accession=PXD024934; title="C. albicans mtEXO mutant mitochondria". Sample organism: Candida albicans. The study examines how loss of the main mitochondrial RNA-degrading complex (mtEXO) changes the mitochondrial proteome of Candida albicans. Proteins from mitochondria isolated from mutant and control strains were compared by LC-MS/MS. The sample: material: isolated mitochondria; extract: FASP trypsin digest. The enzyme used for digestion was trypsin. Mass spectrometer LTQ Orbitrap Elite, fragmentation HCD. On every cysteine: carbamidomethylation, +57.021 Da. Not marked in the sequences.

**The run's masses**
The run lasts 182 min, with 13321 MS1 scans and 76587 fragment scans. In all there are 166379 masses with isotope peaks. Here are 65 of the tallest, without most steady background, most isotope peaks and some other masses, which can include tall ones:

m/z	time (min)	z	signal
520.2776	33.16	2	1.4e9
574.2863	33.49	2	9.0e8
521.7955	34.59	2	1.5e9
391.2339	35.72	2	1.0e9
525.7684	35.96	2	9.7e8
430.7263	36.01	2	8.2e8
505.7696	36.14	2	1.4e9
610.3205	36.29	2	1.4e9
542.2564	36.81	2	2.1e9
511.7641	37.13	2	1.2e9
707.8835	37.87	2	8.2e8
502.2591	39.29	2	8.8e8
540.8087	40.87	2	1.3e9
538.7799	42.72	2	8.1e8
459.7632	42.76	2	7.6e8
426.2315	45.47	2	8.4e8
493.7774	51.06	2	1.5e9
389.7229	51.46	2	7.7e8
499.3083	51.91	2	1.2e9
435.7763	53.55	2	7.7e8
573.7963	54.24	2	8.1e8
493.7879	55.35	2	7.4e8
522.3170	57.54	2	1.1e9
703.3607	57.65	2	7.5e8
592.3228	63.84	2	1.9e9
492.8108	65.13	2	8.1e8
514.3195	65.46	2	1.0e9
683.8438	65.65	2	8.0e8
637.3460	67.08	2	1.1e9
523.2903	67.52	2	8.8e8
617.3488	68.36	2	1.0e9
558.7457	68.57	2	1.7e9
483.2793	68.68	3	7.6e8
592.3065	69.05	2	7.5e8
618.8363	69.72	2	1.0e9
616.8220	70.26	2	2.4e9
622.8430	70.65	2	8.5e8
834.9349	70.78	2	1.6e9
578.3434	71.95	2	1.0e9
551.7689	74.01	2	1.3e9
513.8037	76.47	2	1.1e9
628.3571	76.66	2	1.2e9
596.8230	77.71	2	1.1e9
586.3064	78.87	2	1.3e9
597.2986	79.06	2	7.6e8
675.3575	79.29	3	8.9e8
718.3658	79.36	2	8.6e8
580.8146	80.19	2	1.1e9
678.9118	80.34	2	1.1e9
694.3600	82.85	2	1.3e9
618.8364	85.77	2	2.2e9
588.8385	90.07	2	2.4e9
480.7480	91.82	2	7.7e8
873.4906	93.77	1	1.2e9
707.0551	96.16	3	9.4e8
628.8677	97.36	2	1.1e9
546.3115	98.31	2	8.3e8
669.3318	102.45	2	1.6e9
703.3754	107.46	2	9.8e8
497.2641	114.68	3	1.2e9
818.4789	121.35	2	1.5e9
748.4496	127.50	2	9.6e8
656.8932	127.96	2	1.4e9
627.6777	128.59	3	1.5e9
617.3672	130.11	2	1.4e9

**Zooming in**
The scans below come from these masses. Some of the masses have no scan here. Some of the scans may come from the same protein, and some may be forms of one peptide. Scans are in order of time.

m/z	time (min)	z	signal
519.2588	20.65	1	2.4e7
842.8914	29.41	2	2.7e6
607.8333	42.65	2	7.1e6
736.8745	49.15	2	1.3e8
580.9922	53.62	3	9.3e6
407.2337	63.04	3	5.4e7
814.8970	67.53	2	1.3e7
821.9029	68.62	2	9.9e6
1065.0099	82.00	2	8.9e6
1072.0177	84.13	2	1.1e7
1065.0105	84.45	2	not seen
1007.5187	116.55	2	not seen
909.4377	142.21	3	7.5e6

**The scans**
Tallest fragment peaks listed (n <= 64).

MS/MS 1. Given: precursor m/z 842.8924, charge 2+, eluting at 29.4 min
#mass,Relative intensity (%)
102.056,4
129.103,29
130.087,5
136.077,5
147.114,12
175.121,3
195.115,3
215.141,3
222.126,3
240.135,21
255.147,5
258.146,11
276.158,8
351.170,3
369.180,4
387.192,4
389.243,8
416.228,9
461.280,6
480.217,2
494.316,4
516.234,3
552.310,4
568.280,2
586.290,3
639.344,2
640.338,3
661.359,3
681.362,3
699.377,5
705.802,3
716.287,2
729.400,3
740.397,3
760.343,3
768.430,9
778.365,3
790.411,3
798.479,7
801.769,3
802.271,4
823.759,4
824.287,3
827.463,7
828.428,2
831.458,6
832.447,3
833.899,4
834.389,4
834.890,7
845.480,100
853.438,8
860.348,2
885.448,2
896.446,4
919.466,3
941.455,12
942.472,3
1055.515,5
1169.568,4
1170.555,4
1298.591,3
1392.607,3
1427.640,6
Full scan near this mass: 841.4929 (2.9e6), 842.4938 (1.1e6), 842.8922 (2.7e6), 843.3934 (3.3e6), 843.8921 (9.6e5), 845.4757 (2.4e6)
Peptide: EKEENNGGSTSYLEK, firm
Protein: Cso99p (CSO99, A0A1D8PML8)
Marked peaks: a1 = 102.056, y1-H2O = 129.103, y1-NH3 = 130.087, immonium Y = 136.077, y1 = 147.114, b2-H2O = 240.135, b2 = 258.146, y2 = 276.158, b3-H2O = 369.180, b3 = 387.192, y3 = 389.243, b4 = 516.234, y4 = 552.310, y5 = 639.344, y13-NH3²⁺ = 705.802, y6 = 740.397, y14²⁺ = 778.365, prec-H2O²⁺ = 833.899, prec-NH3²⁺ = 834.389, prec-NH3²⁺ M+1 = 834.890, y9 = 941.455, y10 = 1055.515, y11 = 1169.568, y12 = 1298.591, b13-NH3 = 1392.607, y13 = 1427.640

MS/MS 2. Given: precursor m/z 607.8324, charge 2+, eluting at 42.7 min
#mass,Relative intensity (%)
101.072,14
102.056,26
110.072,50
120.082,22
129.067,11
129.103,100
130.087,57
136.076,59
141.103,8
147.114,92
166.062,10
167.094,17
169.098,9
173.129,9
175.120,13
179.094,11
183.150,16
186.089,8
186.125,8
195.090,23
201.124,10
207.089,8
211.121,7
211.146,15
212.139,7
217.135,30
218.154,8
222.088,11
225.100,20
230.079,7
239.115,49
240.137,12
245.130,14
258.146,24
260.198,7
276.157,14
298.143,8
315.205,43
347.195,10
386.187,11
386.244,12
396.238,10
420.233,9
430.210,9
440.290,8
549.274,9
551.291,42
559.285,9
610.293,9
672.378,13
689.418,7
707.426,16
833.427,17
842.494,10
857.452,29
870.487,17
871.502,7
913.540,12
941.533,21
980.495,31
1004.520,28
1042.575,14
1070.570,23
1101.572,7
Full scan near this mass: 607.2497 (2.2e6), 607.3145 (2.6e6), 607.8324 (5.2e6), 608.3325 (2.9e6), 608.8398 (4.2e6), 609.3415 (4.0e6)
Peptide: IPFGQSQAAPAK, firm
Protein: Uncharacterized protein (CAALFM_C207540WA, A0A1D8PI37)
Marked peaks: immonium Q = 101.072, immonium F = 120.082, y1-H2O = 129.103, y1-NH3 = 130.087, y1 = 147.114, a2 = 183.150, y2-NH3 = 201.124, b2 = 211.146, y2 = 218.154, internal-AAP = 240.137, y3 = 315.205, y4 = 386.244, internal-PFGQ = 430.210, y11²⁺ = 551.291, y7 = 672.378, y9 = 857.452, b10-NH3 = 980.495, y10 = 1004.520, y11 = 1101.572

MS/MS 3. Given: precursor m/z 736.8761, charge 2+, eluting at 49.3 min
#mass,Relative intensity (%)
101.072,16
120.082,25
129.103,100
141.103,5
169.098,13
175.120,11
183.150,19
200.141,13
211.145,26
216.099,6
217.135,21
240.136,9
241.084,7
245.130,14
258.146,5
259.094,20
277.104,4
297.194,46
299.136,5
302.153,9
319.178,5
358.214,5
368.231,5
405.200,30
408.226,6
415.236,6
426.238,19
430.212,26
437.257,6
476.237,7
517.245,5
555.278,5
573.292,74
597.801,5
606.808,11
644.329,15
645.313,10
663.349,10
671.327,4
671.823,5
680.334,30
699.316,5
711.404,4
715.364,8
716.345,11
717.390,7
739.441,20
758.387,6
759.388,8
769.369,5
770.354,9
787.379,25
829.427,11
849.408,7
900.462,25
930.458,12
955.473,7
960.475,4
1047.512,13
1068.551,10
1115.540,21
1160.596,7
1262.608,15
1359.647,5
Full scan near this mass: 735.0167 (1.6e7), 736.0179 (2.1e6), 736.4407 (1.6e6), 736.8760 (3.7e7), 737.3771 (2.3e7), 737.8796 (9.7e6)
Relative to scan 2, this peptide measures about 258.09 Da heavier. Recurring here: that scan's b2. Moved by the same mass: that scan's y1 to 405.200 (y3 here), y2 to 476.237 (y4 here), y3 to 573.292 (y5 here), y4 to 644.329 (y6 here), y7 to 930.458 (y9 here).
Peptide: IPFGQSQAAPAKEE, firm
Protein: Uncharacterized protein (CAALFM_C207540WA, A0A1D8PI37)
Marked peaks: immonium Q = 101.072, immonium F = 120.082, internal-AP-CO = 141.103, internal-AP = 169.098, a2 = 183.150, internal-AK = 200.141, b2 = 211.145, internal-QS = 216.099, internal-PF-CO = 217.135, internal-AAP = 240.136, internal-PF = 245.130, internal-KE = 258.146, y2-H2O = 259.094, y2 = 277.104, internal-PAK = 297.194, internal-PFG = 302.153, b3 = 358.214, internal-APAK = 368.231, y3 = 405.200, b4 = 415.236, internal-PAKE = 426.238, internal-PFGQ = 430.212, y4 = 476.237, internal-PFGQS = 517.245, y5-H2O = 555.278, y5 = 573.292, y6 = 644.329, b13²⁺ = 663.349, y13-H2O²⁺ = 671.327, y13-NH3²⁺ = 671.823, y13²⁺ = 680.334, y7 = 715.364, b7 = 758.387, b8 = 829.427, b9 = 900.462, y9 = 930.458, b11 = 1068.551, y11 = 1115.540, y12 = 1262.608

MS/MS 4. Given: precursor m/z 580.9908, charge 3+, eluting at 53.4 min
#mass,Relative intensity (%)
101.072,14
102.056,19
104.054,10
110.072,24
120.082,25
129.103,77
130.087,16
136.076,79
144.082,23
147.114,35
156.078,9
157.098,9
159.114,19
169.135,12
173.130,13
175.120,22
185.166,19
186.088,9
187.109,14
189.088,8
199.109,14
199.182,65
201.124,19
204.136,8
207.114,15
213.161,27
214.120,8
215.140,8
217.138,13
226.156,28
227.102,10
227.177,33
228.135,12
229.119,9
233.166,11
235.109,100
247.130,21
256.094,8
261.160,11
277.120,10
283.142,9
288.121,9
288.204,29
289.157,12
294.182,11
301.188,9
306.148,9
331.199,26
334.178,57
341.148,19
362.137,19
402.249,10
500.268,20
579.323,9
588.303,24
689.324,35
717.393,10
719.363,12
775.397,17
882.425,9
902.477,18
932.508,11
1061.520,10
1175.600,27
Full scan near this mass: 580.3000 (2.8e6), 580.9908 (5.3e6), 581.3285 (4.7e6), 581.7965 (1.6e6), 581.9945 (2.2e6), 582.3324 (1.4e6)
Peptide: ILNPKPPVYTEGTPSK, good
Protein: Cso99p (CSO99, A0A1D8PML8)
Marked peaks: immonium E = 102.056, y1-H2O = 129.103, y1-NH3 = 130.087, immonium Y = 136.076, y1 = 147.114, y3-H2O²⁺ = 157.098, a2 = 199.182, b2 = 227.177, internal-TEG = 288.121, internal-PPV = 294.182, y3 = 331.199, y11²⁺ = 588.303, y7 = 719.363, y8 = 882.425, y10-NH3 = 1061.520, y11 = 1175.600

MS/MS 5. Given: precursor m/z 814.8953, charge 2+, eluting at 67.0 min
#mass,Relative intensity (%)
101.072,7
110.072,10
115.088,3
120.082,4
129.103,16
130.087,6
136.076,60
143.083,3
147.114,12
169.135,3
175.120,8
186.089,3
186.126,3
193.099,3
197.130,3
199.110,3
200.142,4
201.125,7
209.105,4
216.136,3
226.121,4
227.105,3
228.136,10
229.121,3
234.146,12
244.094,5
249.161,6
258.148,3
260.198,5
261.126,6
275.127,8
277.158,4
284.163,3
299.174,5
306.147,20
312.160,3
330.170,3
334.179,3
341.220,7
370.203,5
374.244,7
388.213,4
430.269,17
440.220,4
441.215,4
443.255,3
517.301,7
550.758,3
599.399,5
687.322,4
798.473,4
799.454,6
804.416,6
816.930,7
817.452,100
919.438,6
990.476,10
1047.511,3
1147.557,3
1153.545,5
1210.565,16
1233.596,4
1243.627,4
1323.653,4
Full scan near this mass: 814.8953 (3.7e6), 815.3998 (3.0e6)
Peptide: AAYLGYADSEASPVSK, firm
Protein: Uncharacterized protein (CAALFM_C207540WA, A0A1D8PI37)
Marked peaks: a2 = 115.088, y1-H2O = 129.103, y1-NH3 = 130.087, immonium Y = 136.076, b2 = 143.083, y1 = 147.114, y2-H2O = 216.136, y2 = 234.146, internal-SPV = 284.163, b3 = 306.147, internal-YLG = 334.179, y4 = 430.269, y5 = 517.301, y8 = 804.416, y9 = 919.438, y10 = 990.476, y11 = 1153.545, y12 = 1210.565, y13 = 1323.653

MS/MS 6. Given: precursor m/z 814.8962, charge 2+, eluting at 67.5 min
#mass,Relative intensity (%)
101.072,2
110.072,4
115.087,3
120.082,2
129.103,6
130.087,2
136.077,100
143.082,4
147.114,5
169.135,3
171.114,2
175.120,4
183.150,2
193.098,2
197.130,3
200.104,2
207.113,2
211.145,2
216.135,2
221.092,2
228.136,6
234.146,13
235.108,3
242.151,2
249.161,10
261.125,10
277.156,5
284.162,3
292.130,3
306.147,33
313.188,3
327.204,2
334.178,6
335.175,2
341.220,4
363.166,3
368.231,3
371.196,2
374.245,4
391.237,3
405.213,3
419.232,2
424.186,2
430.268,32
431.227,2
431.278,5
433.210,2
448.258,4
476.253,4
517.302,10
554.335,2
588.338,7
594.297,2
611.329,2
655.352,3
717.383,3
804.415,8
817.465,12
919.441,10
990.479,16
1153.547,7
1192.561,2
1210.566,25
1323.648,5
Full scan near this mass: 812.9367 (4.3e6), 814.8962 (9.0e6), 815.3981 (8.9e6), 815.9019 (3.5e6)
Same precursor as scan 5. The peaks in common include scan 5's y4, y5, y8, y9, y10, y11, y12 and y13.
Peptide: AAYLGYADSEASPVSK, firm
Protein: Uncharacterized protein (CAALFM_C207540WA, A0A1D8PI37)
Marked peaks: a2 = 115.087, y1-H2O = 129.103, y1-NH3 = 130.087, immonium Y = 136.077, b2 = 143.082, y1 = 147.114, internal-PV-CO = 169.135, internal-LG = 171.114, internal-GY-CO = 193.098, internal-PV = 197.130, internal-AY-CO = 207.113, y2-H2O = 216.135, internal-GY = 221.092, y2 = 234.146, internal-AY = 235.108, internal-YL-CO = 249.161, internal-YL = 277.156, internal-SPV = 284.162, internal-GYA = 292.130, b3 = 306.147, internal-YLG = 334.178, internal-SPVS = 371.196, a4 = 391.237, internal-AYLG = 405.213, b4 = 419.232, y4 = 430.268, a5 = 448.258, b5 = 476.253, y5 = 517.302, y6 = 588.338, y7 = 717.383, y8 = 804.415, y9 = 919.441, y10 = 990.479, y11 = 1153.547, y12-H2O = 1192.561, y12 = 1210.566, y13 = 1323.648

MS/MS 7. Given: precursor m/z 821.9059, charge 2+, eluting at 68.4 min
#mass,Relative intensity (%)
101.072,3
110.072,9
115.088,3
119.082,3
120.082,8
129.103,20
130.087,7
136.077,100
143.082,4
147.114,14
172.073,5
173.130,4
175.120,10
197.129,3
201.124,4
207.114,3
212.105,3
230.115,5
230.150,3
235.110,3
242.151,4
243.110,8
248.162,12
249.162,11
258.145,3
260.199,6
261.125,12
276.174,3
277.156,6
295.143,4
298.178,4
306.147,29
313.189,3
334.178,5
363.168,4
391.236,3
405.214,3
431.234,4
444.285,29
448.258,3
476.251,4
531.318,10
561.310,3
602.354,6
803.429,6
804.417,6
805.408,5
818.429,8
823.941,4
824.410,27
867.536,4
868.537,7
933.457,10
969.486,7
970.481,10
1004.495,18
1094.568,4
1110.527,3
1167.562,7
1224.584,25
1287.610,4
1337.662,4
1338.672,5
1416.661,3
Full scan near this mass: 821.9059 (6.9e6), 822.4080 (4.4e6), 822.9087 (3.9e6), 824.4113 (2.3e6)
Peptide: AAYLGYADSEASPVTK, firm
Protein: a variant or close relative of Uncharacterized protein (CAALFM_C207540WA, A0A1D8PI37)
Marked peaks: a2 = 115.088, y1-H2O = 129.103, y1-NH3 = 130.087, immonium Y = 136.077, b2 = 143.082, y1 = 147.114, internal-VT-CO = 173.130, internal-PV = 197.129, internal-VT = 201.124, internal-AY-CO = 207.114, y2-H2O = 230.150, internal-AY = 235.110, y2 = 248.162, internal-YL-CO = 249.162, internal-YL = 277.156, internal-PVT = 298.178, b3 = 306.147, internal-YLG = 334.178, internal-AYLG = 405.214, y4 = 444.285, a5 = 448.258, b5 = 476.251, y5 = 531.318, y6 = 602.354, y8 = 818.429, y9 = 933.457, y10 = 1004.495, y11 = 1167.562, y12 = 1224.584, y13 = 1337.662, y13 M+1 = 1338.672

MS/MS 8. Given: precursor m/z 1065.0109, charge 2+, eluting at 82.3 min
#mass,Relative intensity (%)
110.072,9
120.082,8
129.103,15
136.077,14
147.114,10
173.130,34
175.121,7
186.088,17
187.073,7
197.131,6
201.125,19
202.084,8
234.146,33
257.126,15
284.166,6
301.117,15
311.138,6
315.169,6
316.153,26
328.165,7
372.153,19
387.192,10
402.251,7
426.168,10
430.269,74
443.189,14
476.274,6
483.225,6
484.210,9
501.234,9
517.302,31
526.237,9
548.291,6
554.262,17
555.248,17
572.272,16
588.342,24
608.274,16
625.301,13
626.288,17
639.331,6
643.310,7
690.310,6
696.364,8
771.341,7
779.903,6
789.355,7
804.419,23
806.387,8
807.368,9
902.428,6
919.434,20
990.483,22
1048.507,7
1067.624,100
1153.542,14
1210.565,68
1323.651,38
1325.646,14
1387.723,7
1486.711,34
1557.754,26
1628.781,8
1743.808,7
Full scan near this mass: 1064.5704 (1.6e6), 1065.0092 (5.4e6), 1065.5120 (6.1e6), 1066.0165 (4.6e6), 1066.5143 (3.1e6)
Relative to scan 6, this peptide measures about 500.23 Da heavier. Shared peaks include scan 6's y2, y4, y5, y6, y8, y10, y11 and y13. Shifted by that mass: scan 6's b2 to 643.310 (b7 here).
Peptide: TVDANAAYLGYADSEASPVSK, firm
Protein: Uncharacterized protein (CAALFM_C207540WA, A0A1D8PI37)
Marked peaks: y1-H2O = 129.103, immonium Y = 136.077, y1 = 147.114, a2 = 173.130, internal-AN = 186.088, internal-DA = 187.073, internal-PV = 197.131, b2 = 201.125, y2 = 234.146, internal-ANA = 257.126, internal-DAN = 301.117, b3 = 316.153, internal-ANAA = 328.165, internal-DANA = 372.153, b4 = 387.192, y4 = 430.269, b5-H2O = 483.225, b5-NH3 = 484.210, b5 = 501.234, y5 = 517.302, b6-H2O = 554.262, b6-NH3 = 555.248, b6 = 572.272, y6 = 588.342, b7-H2O = 625.301, b7-NH3 = 626.288, b7 = 643.310, y8 = 804.419, y16-NH3²⁺ = 806.387, b9-NH3 = 902.428, y10 = 990.483, y11 = 1153.542, y13 = 1323.651, y14 = 1486.711, y15 = 1557.754, y16 = 1628.781

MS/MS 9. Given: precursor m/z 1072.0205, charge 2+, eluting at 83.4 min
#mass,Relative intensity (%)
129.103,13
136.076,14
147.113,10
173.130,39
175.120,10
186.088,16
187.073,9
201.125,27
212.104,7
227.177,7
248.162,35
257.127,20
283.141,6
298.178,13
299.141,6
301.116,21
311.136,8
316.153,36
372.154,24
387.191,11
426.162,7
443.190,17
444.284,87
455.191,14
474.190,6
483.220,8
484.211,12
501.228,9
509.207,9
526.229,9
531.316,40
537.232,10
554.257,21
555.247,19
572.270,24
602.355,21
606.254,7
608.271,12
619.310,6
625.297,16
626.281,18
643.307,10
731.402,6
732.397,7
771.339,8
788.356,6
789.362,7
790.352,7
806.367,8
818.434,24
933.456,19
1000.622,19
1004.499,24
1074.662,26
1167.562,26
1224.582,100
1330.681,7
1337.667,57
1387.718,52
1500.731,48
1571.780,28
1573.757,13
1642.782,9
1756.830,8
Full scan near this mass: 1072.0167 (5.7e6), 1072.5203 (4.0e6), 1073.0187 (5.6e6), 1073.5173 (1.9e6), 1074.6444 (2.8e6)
Compared with scan 7, the neutral mass is about 500.23 Da heavier. The peaks in common include scan 7's y5, y6, y8, y9, y10, y11, y12 and y13. Moved by the same mass: scan 7's b2 to 643.307 (b7 here), b3 to 806.367 (b8 here).
Peptide: TVDANAAYLGYADSEASPVTK, firm
Protein: a variant or close relative of Uncharacterized protein (CAALFM_C207540WA, A0A1D8PI37)
Marked peaks: y1-H2O = 129.103, immonium Y = 136.076, y1 = 147.113, a2 = 173.130, internal-AN = 186.088, internal-DA = 187.073, b2 = 201.125, y2 = 248.162, internal-ANA = 257.127, internal-PVT = 298.178, internal-DAN = 301.116, b3 = 316.153, internal-DANA = 372.154, b4 = 387.191, y4 = 444.284, b5-H2O = 483.220, b5-NH3 = 484.211, b5 = 501.228, y5 = 531.316, b6-H2O = 554.257, b6-NH3 = 555.247, b6 = 572.270, y6 = 602.355, b7-H2O = 625.297, b7-NH3 = 626.281, b7 = 643.307, y7 = 731.402, b8-H2O = 788.356, b8 = 806.367, y8 = 818.434, y9 = 933.456, y10 = 1004.499, y11 = 1167.562, y12 = 1224.582, y13 = 1337.667, y14 = 1500.731, y15 = 1571.780, y17 = 1756.830

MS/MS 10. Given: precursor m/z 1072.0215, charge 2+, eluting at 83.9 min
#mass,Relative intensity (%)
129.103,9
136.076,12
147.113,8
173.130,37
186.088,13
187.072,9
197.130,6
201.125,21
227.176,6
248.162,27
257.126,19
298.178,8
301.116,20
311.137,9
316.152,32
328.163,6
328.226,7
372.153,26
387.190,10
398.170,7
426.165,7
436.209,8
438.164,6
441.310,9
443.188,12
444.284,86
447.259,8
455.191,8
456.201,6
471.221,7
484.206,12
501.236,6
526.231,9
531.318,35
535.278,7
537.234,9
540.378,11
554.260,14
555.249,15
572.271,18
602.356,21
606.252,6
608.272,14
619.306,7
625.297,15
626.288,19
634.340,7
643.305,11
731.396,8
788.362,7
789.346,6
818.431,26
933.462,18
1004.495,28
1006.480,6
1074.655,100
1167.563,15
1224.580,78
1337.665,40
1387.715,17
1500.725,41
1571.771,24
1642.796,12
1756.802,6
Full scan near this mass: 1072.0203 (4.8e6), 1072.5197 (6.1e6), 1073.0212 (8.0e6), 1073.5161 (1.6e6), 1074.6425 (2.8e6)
The same precursor as scan 9. Recurring here: that scan's y8, y9, y10, y11, y12, y13, y14 and y15.
Peptide: TVDANAAYLGYADSEASPVTK, firm
Protein: a variant or close relative of Uncharacterized protein (CAALFM_C207540WA, A0A1D8PI37)
Marked peaks: y1-H2O = 129.103, immonium Y = 136.076, y1 = 147.113, a2 = 173.130, internal-AN = 186.088, internal-DA = 187.072, internal-PV = 197.130, b2 = 201.125, y2 = 248.162, internal-ANA = 257.126, internal-PVT = 298.178, internal-DAN = 301.116, b3 = 316.152, internal-ANAA = 328.163, internal-DANA = 372.153, b4 = 387.190, y4 = 444.284, b5-NH3 = 484.206, b5 = 501.236, y5 = 531.318, b6-H2O = 554.260, b6-NH3 = 555.249, b6 = 572.271, y6 = 602.356, b7-H2O = 625.297, b7-NH3 = 626.288, b7 = 643.305, y7 = 731.396, b8-H2O = 788.362, b8-NH3 = 789.346, y8 = 818.431, y9 = 933.462, y10 = 1004.495, y11 = 1167.563, y12 = 1224.580, y13 = 1337.665, y14 = 1500.725, y15 = 1571.771, y16 = 1642.796

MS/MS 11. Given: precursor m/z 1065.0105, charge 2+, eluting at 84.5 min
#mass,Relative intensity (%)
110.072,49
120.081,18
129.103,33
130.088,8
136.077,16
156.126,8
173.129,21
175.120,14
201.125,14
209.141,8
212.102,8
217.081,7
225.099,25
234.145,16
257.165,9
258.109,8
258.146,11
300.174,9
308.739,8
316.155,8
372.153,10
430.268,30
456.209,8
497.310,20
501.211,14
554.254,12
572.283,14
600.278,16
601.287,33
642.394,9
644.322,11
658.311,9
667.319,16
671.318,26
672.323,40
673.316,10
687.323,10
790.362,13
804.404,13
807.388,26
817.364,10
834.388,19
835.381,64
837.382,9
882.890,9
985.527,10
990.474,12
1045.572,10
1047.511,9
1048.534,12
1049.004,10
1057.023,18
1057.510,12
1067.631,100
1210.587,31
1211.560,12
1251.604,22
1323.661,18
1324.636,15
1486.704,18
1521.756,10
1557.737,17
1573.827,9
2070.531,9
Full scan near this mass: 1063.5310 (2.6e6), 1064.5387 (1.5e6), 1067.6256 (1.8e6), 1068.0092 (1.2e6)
Same precursor as scan 8, but 2 min later. Recurring here: scan 8's b3, y2, y4, y8, y10, y13, y14 and y15.
Peptide: TVDANAAYLGYADSEASPVSK, firm
Protein: Uncharacterized protein (CAALFM_C207540WA, A0A1D8PI37)
Marked peaks: y1-H2O = 129.103, y1-NH3 = 130.088, immonium Y = 136.077, a2 = 173.129, b2 = 201.125, y2 = 234.145, b3 = 316.155, internal-DANA = 372.153, y4 = 430.268, b6-H2O = 554.254, y8 = 804.404, y10 = 990.474, b12 = 1210.587, y13 = 1323.661, y14 = 1486.704, y15 = 1557.737

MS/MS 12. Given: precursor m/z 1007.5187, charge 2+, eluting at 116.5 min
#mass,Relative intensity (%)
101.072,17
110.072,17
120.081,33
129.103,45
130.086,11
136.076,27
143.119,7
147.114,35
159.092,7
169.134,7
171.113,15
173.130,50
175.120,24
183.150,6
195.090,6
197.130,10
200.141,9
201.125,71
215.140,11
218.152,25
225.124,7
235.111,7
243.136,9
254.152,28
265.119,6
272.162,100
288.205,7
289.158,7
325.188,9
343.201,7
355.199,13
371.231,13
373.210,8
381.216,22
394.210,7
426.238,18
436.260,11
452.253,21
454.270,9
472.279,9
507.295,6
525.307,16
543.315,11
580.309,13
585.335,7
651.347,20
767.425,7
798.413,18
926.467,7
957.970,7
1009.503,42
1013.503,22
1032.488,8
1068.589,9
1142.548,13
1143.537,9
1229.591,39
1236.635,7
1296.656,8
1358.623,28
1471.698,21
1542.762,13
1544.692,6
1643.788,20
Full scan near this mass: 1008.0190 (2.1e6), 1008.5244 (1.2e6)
Peptide: unidentified

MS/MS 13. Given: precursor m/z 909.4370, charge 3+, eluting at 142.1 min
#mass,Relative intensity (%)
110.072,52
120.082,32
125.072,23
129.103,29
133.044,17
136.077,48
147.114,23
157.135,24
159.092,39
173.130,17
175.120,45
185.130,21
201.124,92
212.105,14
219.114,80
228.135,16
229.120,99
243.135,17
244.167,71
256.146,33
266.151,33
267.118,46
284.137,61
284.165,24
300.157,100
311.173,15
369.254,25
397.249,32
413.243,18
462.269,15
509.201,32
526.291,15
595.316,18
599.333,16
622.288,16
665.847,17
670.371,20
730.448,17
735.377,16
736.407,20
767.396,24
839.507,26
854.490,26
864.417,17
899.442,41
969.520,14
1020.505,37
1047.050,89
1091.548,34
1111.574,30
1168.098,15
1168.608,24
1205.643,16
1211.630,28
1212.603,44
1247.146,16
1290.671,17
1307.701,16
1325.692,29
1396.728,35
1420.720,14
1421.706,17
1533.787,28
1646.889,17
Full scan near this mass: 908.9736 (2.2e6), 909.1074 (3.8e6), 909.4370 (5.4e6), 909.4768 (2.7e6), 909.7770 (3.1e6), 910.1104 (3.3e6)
Peptide: YMPWIIDEYHAFTNTN[Deamidated]SPTSIPK, speculative; alternatively YMPWIIDEYHAFTN[Deamidated]TNSPTSIPK, speculative
Protein: Cso99p (CSO99, A0A1D8PML8), if the peptide is right
Marked peaks, taking the likeliest candidate: immonium H = 110.072, immonium F = 120.082, y1-H2O = 129.103, immonium Y = 136.077, y1 = 147.114, immonium W = 159.092, y2 = 244.167, a2 = 267.118

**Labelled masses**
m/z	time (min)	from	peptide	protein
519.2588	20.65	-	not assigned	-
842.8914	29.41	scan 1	EKEENNGGSTSYLEK	CSO99
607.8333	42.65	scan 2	IPFGQSQAAPAK	Uncharacterized protein (A0A1D8PI37)
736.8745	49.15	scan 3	IPFGQSQAAPAKEE	Uncharacterized protein (A0A1D8PI37)
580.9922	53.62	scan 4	ILNPKPPVYTEGTPSK	CSO99
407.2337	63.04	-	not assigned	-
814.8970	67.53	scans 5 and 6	AAYLGYADSEASPVSK	Uncharacterized protein (A0A1D8PI37)
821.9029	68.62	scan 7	AAYLGYADSEASPVTK	a variant or close relative of Uncharacterized protein (A0A1D8PI37)
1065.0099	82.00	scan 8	TVDANAAYLGYADSEASPVSK	Uncharacterized protein (A0A1D8PI37)
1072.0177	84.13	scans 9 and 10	TVDANAAYLGYADSEASPVTK	a variant or close relative of Uncharacterized protein (A0A1D8PI37)
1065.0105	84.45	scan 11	TVDANAAYLGYADSEASPVSK	Uncharacterized protein (A0A1D8PI37)
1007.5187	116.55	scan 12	not assigned	-
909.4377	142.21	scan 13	YMPWIIDEYHAFTNTN[Deamidated]SPTSIPK (only a guess)	CSO99, if the peptide is right

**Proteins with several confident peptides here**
- Scans 1 and 4: 2 peptides of Cso99p (CSO99, A0A1D8PML8). These scans cover residues 123-153 of its 330 residues. Scan 13 may belong here too.
- Scans 2, 3, 5, 6, 7, 8, 9, 10 and 11: 6 peptides of Uncharacterized protein (CAALFM_C207540WA, A0A1D8PI37) or of its close relatives.